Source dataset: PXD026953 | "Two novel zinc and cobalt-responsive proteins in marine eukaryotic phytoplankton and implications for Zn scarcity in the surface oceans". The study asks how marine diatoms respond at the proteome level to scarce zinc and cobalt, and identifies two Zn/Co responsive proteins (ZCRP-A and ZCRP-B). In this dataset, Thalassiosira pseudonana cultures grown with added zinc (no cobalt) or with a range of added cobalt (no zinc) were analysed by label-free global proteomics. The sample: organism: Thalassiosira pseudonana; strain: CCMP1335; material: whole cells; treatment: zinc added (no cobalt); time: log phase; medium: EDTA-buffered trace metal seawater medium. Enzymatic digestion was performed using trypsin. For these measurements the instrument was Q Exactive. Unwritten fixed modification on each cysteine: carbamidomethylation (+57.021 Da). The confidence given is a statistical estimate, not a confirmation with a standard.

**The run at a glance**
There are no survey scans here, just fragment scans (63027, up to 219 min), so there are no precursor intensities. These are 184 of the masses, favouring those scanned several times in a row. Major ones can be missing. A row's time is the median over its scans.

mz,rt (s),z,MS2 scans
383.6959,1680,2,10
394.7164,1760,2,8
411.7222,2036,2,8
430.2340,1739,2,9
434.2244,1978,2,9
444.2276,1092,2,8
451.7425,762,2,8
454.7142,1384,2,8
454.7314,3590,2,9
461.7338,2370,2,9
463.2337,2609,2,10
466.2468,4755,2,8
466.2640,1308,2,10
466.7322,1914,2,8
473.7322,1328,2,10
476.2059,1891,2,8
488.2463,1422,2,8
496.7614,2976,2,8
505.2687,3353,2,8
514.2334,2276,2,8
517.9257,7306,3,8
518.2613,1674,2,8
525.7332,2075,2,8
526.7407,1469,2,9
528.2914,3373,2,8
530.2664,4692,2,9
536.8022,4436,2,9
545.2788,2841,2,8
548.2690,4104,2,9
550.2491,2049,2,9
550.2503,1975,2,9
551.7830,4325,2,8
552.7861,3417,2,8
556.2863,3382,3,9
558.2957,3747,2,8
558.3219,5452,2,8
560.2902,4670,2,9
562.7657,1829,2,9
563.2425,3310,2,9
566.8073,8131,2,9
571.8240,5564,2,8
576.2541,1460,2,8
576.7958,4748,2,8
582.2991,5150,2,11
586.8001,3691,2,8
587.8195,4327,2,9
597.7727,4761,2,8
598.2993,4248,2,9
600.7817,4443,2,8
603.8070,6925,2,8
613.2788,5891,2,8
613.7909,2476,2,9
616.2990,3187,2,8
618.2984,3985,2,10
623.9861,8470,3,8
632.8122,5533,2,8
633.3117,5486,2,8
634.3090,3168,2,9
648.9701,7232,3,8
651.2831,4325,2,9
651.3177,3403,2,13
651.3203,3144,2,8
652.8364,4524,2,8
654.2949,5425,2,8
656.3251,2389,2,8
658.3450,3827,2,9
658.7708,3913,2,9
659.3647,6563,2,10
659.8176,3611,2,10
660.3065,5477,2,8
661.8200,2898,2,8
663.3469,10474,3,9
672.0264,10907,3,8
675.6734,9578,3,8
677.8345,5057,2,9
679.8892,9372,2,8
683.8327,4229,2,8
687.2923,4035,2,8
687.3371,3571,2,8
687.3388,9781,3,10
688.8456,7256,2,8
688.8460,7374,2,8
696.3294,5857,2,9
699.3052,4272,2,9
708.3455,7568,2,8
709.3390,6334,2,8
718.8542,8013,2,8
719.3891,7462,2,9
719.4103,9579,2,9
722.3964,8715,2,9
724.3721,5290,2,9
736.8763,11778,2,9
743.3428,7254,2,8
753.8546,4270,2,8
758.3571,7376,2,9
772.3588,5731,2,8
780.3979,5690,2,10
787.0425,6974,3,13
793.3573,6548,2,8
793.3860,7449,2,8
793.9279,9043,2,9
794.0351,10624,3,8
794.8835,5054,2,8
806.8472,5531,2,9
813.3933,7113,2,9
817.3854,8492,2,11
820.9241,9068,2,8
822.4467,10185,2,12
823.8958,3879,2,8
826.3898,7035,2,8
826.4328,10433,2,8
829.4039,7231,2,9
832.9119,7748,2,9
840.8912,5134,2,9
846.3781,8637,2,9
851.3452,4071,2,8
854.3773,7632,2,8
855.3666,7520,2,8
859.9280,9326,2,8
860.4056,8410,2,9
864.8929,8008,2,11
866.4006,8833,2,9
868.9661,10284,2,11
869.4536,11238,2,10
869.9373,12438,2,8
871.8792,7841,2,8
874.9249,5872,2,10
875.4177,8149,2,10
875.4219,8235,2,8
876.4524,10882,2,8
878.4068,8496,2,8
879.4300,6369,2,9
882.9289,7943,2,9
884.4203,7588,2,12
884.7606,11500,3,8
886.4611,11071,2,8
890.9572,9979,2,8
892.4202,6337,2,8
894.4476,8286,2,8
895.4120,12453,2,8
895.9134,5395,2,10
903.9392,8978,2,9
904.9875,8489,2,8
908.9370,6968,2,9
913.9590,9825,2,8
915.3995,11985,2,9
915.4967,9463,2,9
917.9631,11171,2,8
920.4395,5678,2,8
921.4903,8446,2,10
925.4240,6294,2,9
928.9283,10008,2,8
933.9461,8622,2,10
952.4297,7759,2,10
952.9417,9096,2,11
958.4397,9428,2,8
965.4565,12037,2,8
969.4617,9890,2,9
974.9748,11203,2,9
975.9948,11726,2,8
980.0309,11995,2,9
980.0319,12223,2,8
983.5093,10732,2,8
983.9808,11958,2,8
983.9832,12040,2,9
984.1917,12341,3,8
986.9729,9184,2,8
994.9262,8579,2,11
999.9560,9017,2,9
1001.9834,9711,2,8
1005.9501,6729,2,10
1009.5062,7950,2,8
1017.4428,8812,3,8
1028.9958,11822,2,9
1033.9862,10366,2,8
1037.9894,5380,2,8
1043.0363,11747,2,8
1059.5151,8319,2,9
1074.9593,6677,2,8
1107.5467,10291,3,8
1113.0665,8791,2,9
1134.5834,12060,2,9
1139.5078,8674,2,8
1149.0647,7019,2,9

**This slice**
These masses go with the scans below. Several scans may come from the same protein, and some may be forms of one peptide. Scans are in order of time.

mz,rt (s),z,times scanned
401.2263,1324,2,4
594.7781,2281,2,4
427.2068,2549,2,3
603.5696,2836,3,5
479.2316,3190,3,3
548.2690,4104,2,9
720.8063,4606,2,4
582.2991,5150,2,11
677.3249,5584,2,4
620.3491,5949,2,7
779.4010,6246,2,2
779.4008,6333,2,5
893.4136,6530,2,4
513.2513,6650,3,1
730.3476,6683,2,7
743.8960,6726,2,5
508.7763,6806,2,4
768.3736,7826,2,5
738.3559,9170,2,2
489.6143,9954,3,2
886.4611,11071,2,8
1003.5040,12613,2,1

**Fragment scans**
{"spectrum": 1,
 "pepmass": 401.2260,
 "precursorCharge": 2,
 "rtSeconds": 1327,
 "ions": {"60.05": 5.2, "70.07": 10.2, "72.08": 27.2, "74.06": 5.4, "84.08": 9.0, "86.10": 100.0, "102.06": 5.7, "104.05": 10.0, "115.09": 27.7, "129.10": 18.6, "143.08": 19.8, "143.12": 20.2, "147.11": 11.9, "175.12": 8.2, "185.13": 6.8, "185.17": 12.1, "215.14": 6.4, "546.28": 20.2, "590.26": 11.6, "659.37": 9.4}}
Peak annotations: none made
Proposed sequence: unidentified

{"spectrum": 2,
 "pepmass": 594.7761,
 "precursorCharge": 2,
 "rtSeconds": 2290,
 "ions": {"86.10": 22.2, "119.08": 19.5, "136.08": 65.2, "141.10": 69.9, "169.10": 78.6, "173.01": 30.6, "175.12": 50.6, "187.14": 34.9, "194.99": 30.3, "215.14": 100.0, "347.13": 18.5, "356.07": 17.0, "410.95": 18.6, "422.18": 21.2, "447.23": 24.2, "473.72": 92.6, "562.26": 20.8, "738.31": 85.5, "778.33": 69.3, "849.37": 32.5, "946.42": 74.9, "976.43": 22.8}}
Peak annotations: {"175.12": "y1 +R", "447.23": "y4 +SNA", "562.26": "y5 +D", "778.33": "y7 +TD", "849.37": "y8 +A", "946.42": "y9 +P", "473.72": "y9++", "215.14": "a2", "141.10": "PA-CO internal", "169.10": "PA internal", "86.10": "immonium L/I"}
Proposed sequence: ELPATDDSNAR
Probability: 99%
Protein: 4-hydroxy-3-methylbut-2-en-1-yl diphosphate synthase (ferredoxin), chloroplastic (GcpE, B8C7D5, Thalassiosira pseudonana)

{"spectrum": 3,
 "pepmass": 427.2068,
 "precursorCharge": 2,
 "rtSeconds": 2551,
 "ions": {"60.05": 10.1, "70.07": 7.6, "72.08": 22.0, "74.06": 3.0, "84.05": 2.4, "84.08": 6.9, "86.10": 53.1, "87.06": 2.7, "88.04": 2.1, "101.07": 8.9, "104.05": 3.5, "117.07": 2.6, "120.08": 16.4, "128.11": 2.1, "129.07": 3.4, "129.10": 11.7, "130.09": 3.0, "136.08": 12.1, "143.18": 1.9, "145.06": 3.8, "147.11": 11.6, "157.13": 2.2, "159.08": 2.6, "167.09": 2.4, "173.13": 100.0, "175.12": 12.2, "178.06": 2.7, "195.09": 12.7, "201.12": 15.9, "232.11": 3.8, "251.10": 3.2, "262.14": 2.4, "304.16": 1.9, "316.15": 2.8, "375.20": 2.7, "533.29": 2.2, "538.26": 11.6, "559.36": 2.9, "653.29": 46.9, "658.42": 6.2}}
Peak annotations: {"175.12": "y1 +R", "304.16": "y2 +E", "375.20": "y3 +A", "538.26": "y4 +Y", "653.29": "y5 +D", "201.12": "b2 +SI", "316.15": "b3 +D", "60.05": "a1", "173.13": "a2", "84.05": "immonium E-H2O", "86.10": "immonium L/I", "88.04": "immonium D", "136.08": "immonium Y"}
Proposed sequence: SIDYAER
Probability: 98%
Protein: RL8, ribosomal protein 8 (RL8, B8CCN2, Thalassiosira pseudonana)

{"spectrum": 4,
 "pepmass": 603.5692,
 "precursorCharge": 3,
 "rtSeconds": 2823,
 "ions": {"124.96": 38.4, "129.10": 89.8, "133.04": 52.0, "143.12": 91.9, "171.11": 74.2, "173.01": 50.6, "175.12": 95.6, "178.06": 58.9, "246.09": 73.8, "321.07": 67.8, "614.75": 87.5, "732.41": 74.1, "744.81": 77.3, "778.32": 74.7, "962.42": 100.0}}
Peak annotations: {"175.12": "y1 +R", "778.32": "y6", "614.75": "y11++", "744.81": "y13++ +M(ox)L", "321.07": "b2 +CC", "133.04": "a1", "143.12": "LG-CO internal", "171.11": "LG internal"}
Proposed sequence: CCM(ox)LGNAAHCEQADR
Probability: 90%
Protein: 60S ribosomal protein L10A (RPL1, B8C5C3, Thalassiosira pseudonana)

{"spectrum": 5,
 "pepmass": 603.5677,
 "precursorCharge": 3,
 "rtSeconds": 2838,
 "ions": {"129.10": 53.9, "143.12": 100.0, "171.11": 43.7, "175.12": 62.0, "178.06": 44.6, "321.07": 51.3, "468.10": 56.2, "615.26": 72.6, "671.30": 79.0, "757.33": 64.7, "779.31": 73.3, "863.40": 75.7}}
Peak annotations: {"175.12": "y1 +R", "671.30": "y12++", "321.07": "b2 +CC", "468.10": "b3 +M(ox)"}
Proposed sequence: CCM(ox)LGNAAHCEQADR
Probability: 60%
Protein: 60S ribosomal protein L10A (RPL1, B8C5C3, Thalassiosira pseudonana), if the peptide is right

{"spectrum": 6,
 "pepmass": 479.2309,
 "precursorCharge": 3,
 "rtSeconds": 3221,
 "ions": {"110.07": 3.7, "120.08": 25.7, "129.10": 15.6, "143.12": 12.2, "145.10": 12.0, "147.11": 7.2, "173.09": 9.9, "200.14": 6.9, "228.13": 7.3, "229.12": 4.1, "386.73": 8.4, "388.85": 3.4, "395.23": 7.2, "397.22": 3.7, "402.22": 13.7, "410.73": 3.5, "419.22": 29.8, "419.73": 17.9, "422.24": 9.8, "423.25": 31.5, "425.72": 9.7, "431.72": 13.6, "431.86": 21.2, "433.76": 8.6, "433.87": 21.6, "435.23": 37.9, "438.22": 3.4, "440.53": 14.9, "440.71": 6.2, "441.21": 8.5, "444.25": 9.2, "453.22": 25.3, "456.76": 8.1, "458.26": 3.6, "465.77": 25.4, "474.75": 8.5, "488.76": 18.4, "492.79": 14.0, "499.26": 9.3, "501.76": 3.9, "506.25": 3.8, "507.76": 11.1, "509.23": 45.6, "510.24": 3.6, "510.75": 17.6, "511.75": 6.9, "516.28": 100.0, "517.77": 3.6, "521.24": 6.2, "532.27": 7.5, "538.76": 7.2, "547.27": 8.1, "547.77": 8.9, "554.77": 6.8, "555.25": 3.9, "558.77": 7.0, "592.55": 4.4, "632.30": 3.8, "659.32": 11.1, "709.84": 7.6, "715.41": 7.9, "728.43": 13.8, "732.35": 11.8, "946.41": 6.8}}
Peak annotations: none made
Proposed sequence: unknown

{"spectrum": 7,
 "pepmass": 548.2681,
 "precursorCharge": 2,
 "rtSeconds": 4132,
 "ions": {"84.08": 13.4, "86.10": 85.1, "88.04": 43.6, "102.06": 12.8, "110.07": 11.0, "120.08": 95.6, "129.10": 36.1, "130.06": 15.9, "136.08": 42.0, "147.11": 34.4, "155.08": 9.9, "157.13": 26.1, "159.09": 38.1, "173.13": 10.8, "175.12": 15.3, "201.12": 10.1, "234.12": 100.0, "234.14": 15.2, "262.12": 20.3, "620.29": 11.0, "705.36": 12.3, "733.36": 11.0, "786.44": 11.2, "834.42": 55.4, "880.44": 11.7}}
Peak annotations: {"147.11": "y1 +K", "234.14": "y2 +S", "620.29": "y5 +EEQ", "834.42": "y7 +TL", "262.12": "b2 +NF", "129.10": "y1-H2O", "234.12": "a2", "84.08": "immonium K-NH3", "86.10": "immonium L/I", "102.06": "immonium E", "120.08": "immonium F"}
Proposed sequence: NFTLEEQSK
Probability: 99%
Protein: RmlD-like substrate binding domain-containing protein (THAPSDRAFT_40788, B8C3A1, Thalassiosira pseudonana)

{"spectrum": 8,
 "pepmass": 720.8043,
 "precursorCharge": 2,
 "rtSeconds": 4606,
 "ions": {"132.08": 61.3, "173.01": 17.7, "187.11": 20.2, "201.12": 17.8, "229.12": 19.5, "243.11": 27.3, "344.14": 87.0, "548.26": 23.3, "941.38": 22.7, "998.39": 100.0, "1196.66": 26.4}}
Peak annotations: {"548.26": "y5", "941.38": "y8 +YDD", "998.39": "y9 +G", "229.12": "b2 +LD", "344.14": "b3 +D", "201.12": "a2"}
Proposed sequence: LDDVGYDDVGGCR
Probability: 90%
Protein: Cell division cycle protein 48 (THAPSDRAFT_267952, B8BPW0, Thalassiosira pseudonana)

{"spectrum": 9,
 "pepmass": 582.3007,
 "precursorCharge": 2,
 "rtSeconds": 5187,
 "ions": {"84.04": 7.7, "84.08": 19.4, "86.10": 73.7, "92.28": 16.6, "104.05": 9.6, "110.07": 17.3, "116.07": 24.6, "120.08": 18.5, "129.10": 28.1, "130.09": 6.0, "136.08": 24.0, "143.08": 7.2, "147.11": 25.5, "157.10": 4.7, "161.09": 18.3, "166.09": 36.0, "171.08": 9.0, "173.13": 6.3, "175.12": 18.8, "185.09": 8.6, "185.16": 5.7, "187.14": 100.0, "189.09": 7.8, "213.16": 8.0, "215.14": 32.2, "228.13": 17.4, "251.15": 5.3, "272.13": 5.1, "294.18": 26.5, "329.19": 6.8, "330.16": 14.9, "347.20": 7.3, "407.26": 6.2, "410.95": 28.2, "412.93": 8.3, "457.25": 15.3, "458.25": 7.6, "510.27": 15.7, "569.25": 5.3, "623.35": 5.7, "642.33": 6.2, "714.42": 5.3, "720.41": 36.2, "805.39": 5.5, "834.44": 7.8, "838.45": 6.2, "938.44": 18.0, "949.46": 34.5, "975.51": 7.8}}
Peak annotations: {"175.12": "y1 +R", "347.20": "y3 +AT", "510.27": "y4 +Y", "623.35": "y5 +I", "720.41": "y6 +P", "834.44": "y7 +N", "949.46": "y8 +D", "215.14": "b2 +TL", "330.16": "b3 +D", "329.19": "y3-H2O", "187.14": "a2", "86.10": "immonium L/I", "136.08": "immonium Y"}
Proposed sequence: TLDNPIYATR
Probability: 90%
Protein: Coatomer subunit alpha (COP1, B8C5Y5, Thalassiosira pseudonana)

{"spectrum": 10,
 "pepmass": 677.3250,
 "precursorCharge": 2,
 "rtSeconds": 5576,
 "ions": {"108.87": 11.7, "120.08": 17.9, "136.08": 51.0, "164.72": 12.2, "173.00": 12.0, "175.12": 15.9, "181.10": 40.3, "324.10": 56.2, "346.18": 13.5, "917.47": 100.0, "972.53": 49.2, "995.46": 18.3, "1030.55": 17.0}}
Peak annotations: {"175.12": "y1 +R", "917.47": "y9", "1030.55": "y10 +L", "324.10": "b2 +YC", "136.08": "immonium Y"}
Proposed sequence: YCLPTGDTGTIR
Probability: 90%
Protein: Coatomer subunit alpha (COP1, B8C5Y5, Thalassiosira pseudonana)

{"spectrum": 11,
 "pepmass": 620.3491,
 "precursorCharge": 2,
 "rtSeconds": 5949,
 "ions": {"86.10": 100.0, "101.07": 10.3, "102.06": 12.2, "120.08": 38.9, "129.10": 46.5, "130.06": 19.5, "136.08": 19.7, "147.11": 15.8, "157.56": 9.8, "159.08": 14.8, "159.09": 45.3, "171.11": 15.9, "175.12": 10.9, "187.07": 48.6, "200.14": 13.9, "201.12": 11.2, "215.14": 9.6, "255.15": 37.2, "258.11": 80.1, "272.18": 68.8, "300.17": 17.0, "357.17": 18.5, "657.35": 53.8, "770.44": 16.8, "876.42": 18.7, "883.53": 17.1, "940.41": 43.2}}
Peak annotations: none made
Proposed sequence: no confident match

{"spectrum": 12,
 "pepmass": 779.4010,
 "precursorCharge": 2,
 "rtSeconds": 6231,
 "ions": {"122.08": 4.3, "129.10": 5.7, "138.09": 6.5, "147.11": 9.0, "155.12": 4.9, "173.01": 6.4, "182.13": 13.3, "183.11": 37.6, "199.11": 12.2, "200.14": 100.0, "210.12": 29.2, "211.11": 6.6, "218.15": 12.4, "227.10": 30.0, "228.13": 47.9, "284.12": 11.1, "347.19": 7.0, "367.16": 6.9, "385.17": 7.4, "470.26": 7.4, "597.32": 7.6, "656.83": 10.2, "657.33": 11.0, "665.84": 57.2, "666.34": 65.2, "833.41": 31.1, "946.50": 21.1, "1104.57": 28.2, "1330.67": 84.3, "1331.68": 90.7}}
Peak annotations: {"147.11": "y1 +K", "218.15": "y2 +A", "347.19": "y3 +E", "833.41": "y7", "946.50": "y8 +I", "1104.57": "y10 +GT", "1330.67": "y12 +PE", "665.84": "y12++", "228.13": "b2 +QV", "129.10": "y1-H2O", "656.83": "y12-H2O++", "657.33": "y12-NH3++", "210.12": "b2-H2O", "211.11": "b2-NH3", "200.14": "a2", "199.11": "PE-CO internal", "227.10": "PE internal", "284.12": "PEG internal", "385.17": "PEGT internal", "666.34": "y12++ 13C", "1331.68": "y12 13C"}
Proposed sequence: QVPEGTIVCNIEAK
Probability: 99%
Protein: RL8, ribosomal protein 8 (RL8, B8CCN2, Thalassiosira pseudonana)

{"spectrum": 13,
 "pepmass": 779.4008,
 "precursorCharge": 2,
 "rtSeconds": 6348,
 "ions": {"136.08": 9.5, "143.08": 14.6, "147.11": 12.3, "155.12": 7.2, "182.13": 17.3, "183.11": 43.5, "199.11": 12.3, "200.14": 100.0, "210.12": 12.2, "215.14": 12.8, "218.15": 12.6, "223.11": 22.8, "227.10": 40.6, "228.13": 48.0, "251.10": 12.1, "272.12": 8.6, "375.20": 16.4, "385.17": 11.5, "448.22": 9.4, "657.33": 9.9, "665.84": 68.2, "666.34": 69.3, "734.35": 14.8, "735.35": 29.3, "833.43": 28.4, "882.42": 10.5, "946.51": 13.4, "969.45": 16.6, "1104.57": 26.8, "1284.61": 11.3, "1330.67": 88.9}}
The same precursor as scan 12, but 2 min later. The peaks in common include scan 12's b2, y1, y2, y7, y8, y10, y12 and y12++.
Peak annotations: {"147.11": "y1 +K", "218.15": "y2 +A", "734.35": "y6", "833.43": "y7 +V", "946.51": "y8 +I", "1104.57": "y10 +GT", "1330.67": "y12 +PE", "665.84": "y12++", "228.13": "b2 +QV", "657.33": "y12-NH3++", "210.12": "b2-H2O", "200.14": "a2", "199.11": "PE-CO internal", "215.14": "TI internal", "227.10": "PE internal", "385.17": "PEGT internal", "666.34": "y12++ 13C"}
Proposed sequence: QVPEGTIVCNIEAK
Probability: 99%
Protein: RL8, ribosomal protein 8 (RL8, B8CCN2, Thalassiosira pseudonana)

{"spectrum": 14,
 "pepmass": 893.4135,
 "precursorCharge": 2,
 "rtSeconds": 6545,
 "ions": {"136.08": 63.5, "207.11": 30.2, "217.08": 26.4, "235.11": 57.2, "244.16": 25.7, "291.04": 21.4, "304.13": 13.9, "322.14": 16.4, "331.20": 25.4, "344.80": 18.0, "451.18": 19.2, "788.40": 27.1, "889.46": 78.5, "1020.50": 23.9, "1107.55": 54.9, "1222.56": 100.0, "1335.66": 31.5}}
Peak annotations: {"244.16": "y2 +PK", "331.20": "y3 +S", "788.40": "y8", "889.46": "y9 +T", "1020.50": "y10 +M", "1222.56": "y12 +DS", "1335.66": "y13 +L", "235.11": "b2 +YA", "322.14": "b3 +S", "451.18": "b4 +E", "304.13": "b3-H2O", "207.11": "a2", "217.08": "SE internal", "136.08": "immonium Y"}
Proposed sequence: YASELDSMTGTGIESPK
Probability: 99%
Protein: Uncharacterized protein (THAPSDRAFT_23808, B8C770, Thalassiosira pseudonana)

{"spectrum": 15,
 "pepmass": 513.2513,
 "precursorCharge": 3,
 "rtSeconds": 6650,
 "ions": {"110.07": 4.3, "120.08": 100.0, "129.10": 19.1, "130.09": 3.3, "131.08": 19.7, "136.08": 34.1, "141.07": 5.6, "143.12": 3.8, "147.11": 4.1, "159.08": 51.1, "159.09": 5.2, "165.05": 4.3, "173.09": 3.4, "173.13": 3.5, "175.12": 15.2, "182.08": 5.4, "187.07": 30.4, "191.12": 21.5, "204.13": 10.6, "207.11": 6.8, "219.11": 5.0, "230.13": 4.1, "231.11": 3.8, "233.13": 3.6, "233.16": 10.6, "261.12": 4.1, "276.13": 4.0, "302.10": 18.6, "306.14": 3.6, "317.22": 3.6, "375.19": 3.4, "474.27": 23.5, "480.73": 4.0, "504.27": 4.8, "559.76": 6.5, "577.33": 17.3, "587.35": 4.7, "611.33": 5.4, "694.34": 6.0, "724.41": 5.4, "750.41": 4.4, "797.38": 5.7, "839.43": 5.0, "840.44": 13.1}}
Peak annotations: none made
Proposed sequence: no reliable match

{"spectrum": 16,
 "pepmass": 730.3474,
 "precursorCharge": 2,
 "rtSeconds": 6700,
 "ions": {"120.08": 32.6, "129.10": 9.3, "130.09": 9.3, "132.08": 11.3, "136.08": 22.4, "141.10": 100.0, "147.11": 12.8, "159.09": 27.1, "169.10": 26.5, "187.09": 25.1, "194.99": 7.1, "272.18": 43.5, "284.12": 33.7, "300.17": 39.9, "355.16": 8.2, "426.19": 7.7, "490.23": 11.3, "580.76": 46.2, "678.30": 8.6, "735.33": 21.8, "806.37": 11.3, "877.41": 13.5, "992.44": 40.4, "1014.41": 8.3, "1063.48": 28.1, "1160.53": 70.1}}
Peak annotations: {"147.11": "y1 +K", "735.33": "y6", "806.37": "y7 +A", "877.41": "y8 +A", "992.44": "y9 +D", "1063.48": "y10 +A", "1160.53": "y11 +P", "580.76": "y11++", "300.17": "b2 +LW", "129.10": "y1-H2O", "130.09": "y1-NH3", "272.18": "a2", "141.10": "PA-CO internal", "169.10": "PA internal", "284.12": "PAD internal", "355.16": "PADA internal", "159.09": "immonium W"}
Proposed sequence: LWPADAAAQEEMK
Probability: 99%
Protein: Uncharacterized protein (THAPSDRAFT_23808, B8C770, Thalassiosira pseudonana)

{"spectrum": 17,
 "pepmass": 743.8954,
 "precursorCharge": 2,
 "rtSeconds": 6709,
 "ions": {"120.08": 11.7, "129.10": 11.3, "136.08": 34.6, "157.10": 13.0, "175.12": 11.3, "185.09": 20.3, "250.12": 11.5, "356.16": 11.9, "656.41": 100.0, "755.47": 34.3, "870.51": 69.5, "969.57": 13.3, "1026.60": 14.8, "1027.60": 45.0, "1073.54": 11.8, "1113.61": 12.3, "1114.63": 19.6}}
Peak annotations: {"175.12": "y1 +R", "656.41": "y6", "755.47": "y7 +V", "870.51": "y8 +D", "969.57": "y9 +V", "1026.60": "y10 +G", "1113.61": "y11 +S", "356.16": "b5-H2O", "129.10": "GV-CO internal", "157.10": "GV internal"}
Proposed sequence: ATGGSSGVDVPIASLR
Probability: 90%
Protein: Coatomer subunit alpha (COP1, B8C5Y5, Thalassiosira pseudonana)

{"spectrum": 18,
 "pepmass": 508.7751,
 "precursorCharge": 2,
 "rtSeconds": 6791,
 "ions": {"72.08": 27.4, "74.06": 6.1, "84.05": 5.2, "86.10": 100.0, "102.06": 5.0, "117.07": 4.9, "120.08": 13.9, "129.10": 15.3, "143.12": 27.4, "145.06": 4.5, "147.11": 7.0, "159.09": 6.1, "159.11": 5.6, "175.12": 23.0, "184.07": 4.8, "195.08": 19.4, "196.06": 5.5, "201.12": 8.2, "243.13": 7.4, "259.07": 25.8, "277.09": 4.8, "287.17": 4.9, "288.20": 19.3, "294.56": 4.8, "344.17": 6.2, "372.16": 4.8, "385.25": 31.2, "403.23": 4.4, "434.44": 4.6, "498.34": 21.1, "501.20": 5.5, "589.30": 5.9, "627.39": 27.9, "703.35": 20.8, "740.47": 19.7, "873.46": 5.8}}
Peak annotations: {"175.12": "y1 +R", "288.20": "y2 +L", "385.25": "y3 +P", "498.34": "y4 +L", "627.39": "y5 +E", "740.47": "y6 +I", "277.09": "b2 +EM(ox)", "259.07": "b2-H2O", "372.16": "b3-H2O", "501.20": "b4-H2O", "102.06": "a1", "243.13": "IE internal", "84.05": "immonium E-H2O", "86.10": "immonium L/I"}
Proposed sequence: EM(ox)IELPLR
Probability: 99%
Protein: Cell division cycle protein 48 (THAPSDRAFT_267952, B8BPW0, Thalassiosira pseudonana)

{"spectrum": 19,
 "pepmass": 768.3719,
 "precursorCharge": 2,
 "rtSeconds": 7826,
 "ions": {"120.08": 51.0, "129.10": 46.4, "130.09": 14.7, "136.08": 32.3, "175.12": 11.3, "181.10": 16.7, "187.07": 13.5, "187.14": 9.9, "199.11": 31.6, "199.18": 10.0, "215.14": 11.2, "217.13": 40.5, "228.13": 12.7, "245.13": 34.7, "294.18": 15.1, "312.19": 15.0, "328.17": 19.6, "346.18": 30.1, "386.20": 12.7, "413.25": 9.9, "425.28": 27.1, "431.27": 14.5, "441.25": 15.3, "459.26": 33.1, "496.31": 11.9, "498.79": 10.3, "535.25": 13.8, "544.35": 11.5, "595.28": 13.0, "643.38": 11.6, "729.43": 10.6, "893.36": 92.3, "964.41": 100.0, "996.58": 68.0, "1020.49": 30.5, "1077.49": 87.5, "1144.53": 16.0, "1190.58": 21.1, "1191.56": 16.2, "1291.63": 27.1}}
Peak annotations: {"535.25": "y4", "893.36": "y8", "964.41": "y9 +A", "1077.49": "y10 +L", "1190.58": "y11 +L", "1291.63": "y12 +T", "245.13": "b2 +FP", "346.18": "b3 +T", "459.26": "b4 +L", "643.38": "b6 +LA", "129.10": "y1-H2O", "130.09": "y1-NH3", "386.20": "y3-H2O", "328.17": "b3-H2O", "441.25": "b4-H2O", "217.13": "a2", "431.27": "a4", "181.10": "PT-H2O internal", "187.07": "GE internal", "187.14": "TL-CO internal", "199.11": "PT internal", "215.14": "TL internal", "294.18": "PTL-H2O internal", "312.19": "PTL internal", "425.28": "PTLL internal", "496.31": "PTLLA internal", "120.08": "immonium F"}
Proposed sequence: FPTLLAGGEDMQEK
Probability: 90%
Protein: 60S ribosomal protein L10A (RPL1, B8C5C3, Thalassiosira pseudonana)

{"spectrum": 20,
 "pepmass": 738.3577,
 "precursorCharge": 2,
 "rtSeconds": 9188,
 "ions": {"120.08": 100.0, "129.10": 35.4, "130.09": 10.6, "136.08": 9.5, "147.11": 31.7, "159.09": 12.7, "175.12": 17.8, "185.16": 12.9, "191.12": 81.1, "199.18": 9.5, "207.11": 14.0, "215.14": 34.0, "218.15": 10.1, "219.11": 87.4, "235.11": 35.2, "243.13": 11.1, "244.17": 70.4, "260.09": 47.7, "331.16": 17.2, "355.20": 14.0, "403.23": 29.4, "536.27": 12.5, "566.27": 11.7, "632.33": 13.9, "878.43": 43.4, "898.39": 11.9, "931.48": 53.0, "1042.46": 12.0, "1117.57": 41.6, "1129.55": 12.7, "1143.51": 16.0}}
Peak annotations: {"175.12": "y1 +R", "632.33": "y6", "931.48": "y9 +GEL", "1117.57": "y10 +W", "260.09": "b3 +SGD", "159.09": "immonium W"}
Proposed sequence: SGDVWGELGSEALR
Probability: 90%
Alternative assignments: AFLTNNMFYEPK selected as M+1 [5%]
Another sequence also explains some of the peaks.
Protein: Coatomer subunit alpha (COP1, B8C5Y5, Thalassiosira pseudonana)

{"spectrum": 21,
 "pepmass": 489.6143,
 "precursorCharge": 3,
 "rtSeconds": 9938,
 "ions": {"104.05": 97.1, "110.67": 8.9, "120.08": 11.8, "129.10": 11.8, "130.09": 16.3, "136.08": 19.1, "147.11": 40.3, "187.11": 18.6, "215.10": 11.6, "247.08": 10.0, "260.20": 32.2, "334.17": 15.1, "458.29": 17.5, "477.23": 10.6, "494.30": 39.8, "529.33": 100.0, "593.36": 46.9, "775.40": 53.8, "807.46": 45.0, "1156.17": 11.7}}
Peak annotations: none made
Proposed sequence: unassigned

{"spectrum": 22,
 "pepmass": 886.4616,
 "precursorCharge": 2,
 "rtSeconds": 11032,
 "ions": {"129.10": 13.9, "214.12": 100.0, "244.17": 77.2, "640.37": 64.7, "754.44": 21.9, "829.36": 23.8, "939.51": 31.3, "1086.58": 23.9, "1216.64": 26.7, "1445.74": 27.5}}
Peak annotations: {"244.17": "y2 +PK", "640.37": "y6", "939.51": "y9 +GEL", "1086.58": "y10 +F", "214.12": "b2 +VN", "129.10": "y1-H2O"}
Proposed sequence: VNLTEEFGELPDALPK
Probability: 90%
Protein: RmlD-like substrate binding domain-containing protein (THAPSDRAFT_40788, B8C3A1, Thalassiosira pseudonana)

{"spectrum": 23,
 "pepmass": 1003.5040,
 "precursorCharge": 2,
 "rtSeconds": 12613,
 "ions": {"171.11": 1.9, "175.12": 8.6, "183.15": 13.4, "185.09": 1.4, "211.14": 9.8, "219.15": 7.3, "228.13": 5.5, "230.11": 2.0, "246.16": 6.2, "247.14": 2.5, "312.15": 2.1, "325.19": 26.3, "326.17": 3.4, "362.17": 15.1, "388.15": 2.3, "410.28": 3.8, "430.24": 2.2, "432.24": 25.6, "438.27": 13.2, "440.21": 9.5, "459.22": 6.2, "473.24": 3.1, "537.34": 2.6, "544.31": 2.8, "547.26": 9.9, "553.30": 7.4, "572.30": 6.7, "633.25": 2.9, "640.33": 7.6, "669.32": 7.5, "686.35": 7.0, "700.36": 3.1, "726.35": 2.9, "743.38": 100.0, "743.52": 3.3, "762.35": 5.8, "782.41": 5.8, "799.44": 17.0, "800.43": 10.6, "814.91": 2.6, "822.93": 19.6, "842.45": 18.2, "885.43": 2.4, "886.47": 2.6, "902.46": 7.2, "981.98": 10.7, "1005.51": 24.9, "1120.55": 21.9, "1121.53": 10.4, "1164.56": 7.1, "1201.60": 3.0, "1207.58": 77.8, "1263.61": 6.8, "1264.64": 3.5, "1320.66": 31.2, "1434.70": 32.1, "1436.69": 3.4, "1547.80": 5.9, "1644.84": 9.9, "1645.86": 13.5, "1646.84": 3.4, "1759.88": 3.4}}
Peak annotations: {"175.12": "y1 +R", "246.16": "y2 +A", "432.24": "y3 +W", "547.26": "y4 +D", "743.38": "y6 +PV", "842.45": "y7 +V", "1005.51": "y8 +Y", "1120.55": "y9 +D", "1207.58": "y10 +S", "1320.66": "y11 +L", "1434.70": "y12 +N", "1547.80": "y13 +L", "1644.84": "y14 +P", "822.93": "y14++", "1759.88": "y15 +D", "247.14": "b2 +VF", "362.17": "b3 +D", "459.22": "b4 +P", "572.30": "b5 +L", "686.35": "b6 +N", "799.44": "b7 +L", "886.47": "b8 +S", "1164.56": "b10 +DY", "1263.61": "b11 +V", "726.35": "y6-NH3", "669.32": "b6-NH3", "782.41": "b7-NH3", "219.15": "a2", "544.31": "a5", "183.15": "PL-CO internal", "211.14": "PL internal", "228.13": "LN internal", "312.15": "PVD internal", "325.19": "PLN internal", "326.17": "DPL internal", "438.27": "PLNL internal", "440.21": "DPLN internal", "473.24": "FDPL internal", "640.33": "PLNLSD internal"}
Proposed sequence: VFDPLNLSDYVPVDWAR
Probability: 99%
Protein: Uncharacterized protein (THAPSDRAFT_23808, B8C770, Thalassiosira pseudonana)

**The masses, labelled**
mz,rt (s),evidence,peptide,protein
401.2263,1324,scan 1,not assigned,-
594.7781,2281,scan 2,ELPATDDSNAR,GcpE
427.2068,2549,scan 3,SIDYAER,RL8
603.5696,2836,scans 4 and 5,CCM(ox)LGNAAHCEQADR,RPL1
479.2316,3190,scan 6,not assigned,-
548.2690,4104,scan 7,NFTLEEQSK,RmlD-like substrate binding domain-containing protein (B8C3A1)
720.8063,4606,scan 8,LDDVGYDDVGGCR,Cell division cycle protein 48 (B8BPW0)
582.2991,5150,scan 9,TLDNPIYATR,COP1
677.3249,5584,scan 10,YCLPTGDTGTIR,COP1
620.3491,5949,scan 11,not assigned,-
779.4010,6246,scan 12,QVPEGTIVCNIEAK,RL8
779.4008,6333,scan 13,QVPEGTIVCNIEAK,RL8
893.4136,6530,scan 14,YASELDSMTGTGIESPK,Uncharacterized protein (B8C770)
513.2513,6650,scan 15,not assigned,-
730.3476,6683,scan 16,LWPADAAAQEEMK,Uncharacterized protein (B8C770)
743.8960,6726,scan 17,ATGGSSGVDVPIASLR,COP1
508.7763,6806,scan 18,EM(ox)IELPLR,Cell division cycle protein 48 (B8BPW0)
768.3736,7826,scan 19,FPTLLAGGEDMQEK,RPL1
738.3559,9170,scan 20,SGDVWGELGSEALR,COP1
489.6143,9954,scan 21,not assigned,-
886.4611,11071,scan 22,VNLTEEFGELPDALPK,RmlD-like substrate binding domain-containing protein (B8C3A1)
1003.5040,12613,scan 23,VFDPLNLSDYVPVDWAR,Uncharacterized protein (B8C770)

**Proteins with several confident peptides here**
- Scans 3, 12 and 13: 2 peptides of RL8, ribosomal protein 8 (RL8, B8CCN2, Thalassiosira pseudonana). These scans cover residues 31-37 and 106-119 of its 257 residues.
- Scans 4 and 19: 2 peptides of 60S ribosomal protein L10A (RPL1, B8C5C3, Thalassiosira pseudonana). These scans cover residues 77-91 and 146-159 of its 230 residues. Scan 5 may belong here too.
- Scans 7 and 22: 2 peptides of RmlD-like substrate binding domain-containing protein (THAPSDRAFT_40788, B8C3A1, Thalassiosira pseudonana). These scans cover residues 246-254 and 296-311 of its 316 residues.
- Scans 8 and 18: 2 peptides of Cell division cycle protein 48 (THAPSDRAFT_267952, B8BPW0, Thalassiosira pseudonana). These scans cover residues 196-208 and 216-223 of its 811 residues.
- Scans 9, 10, 17 and 20: 4 peptides of Coatomer subunit alpha (COP1, B8C5Y5, Thalassiosira pseudonana). These scans cover residues 354-369, 577-598 and 702-715 of its 1256 residues.
- Scans 14, 16 and 23: 3 peptides of Uncharacterized protein (THAPSDRAFT_23808, B8C770, Thalassiosira pseudonana). These scans cover residues 30-63 and 148-160 of its 194 residues.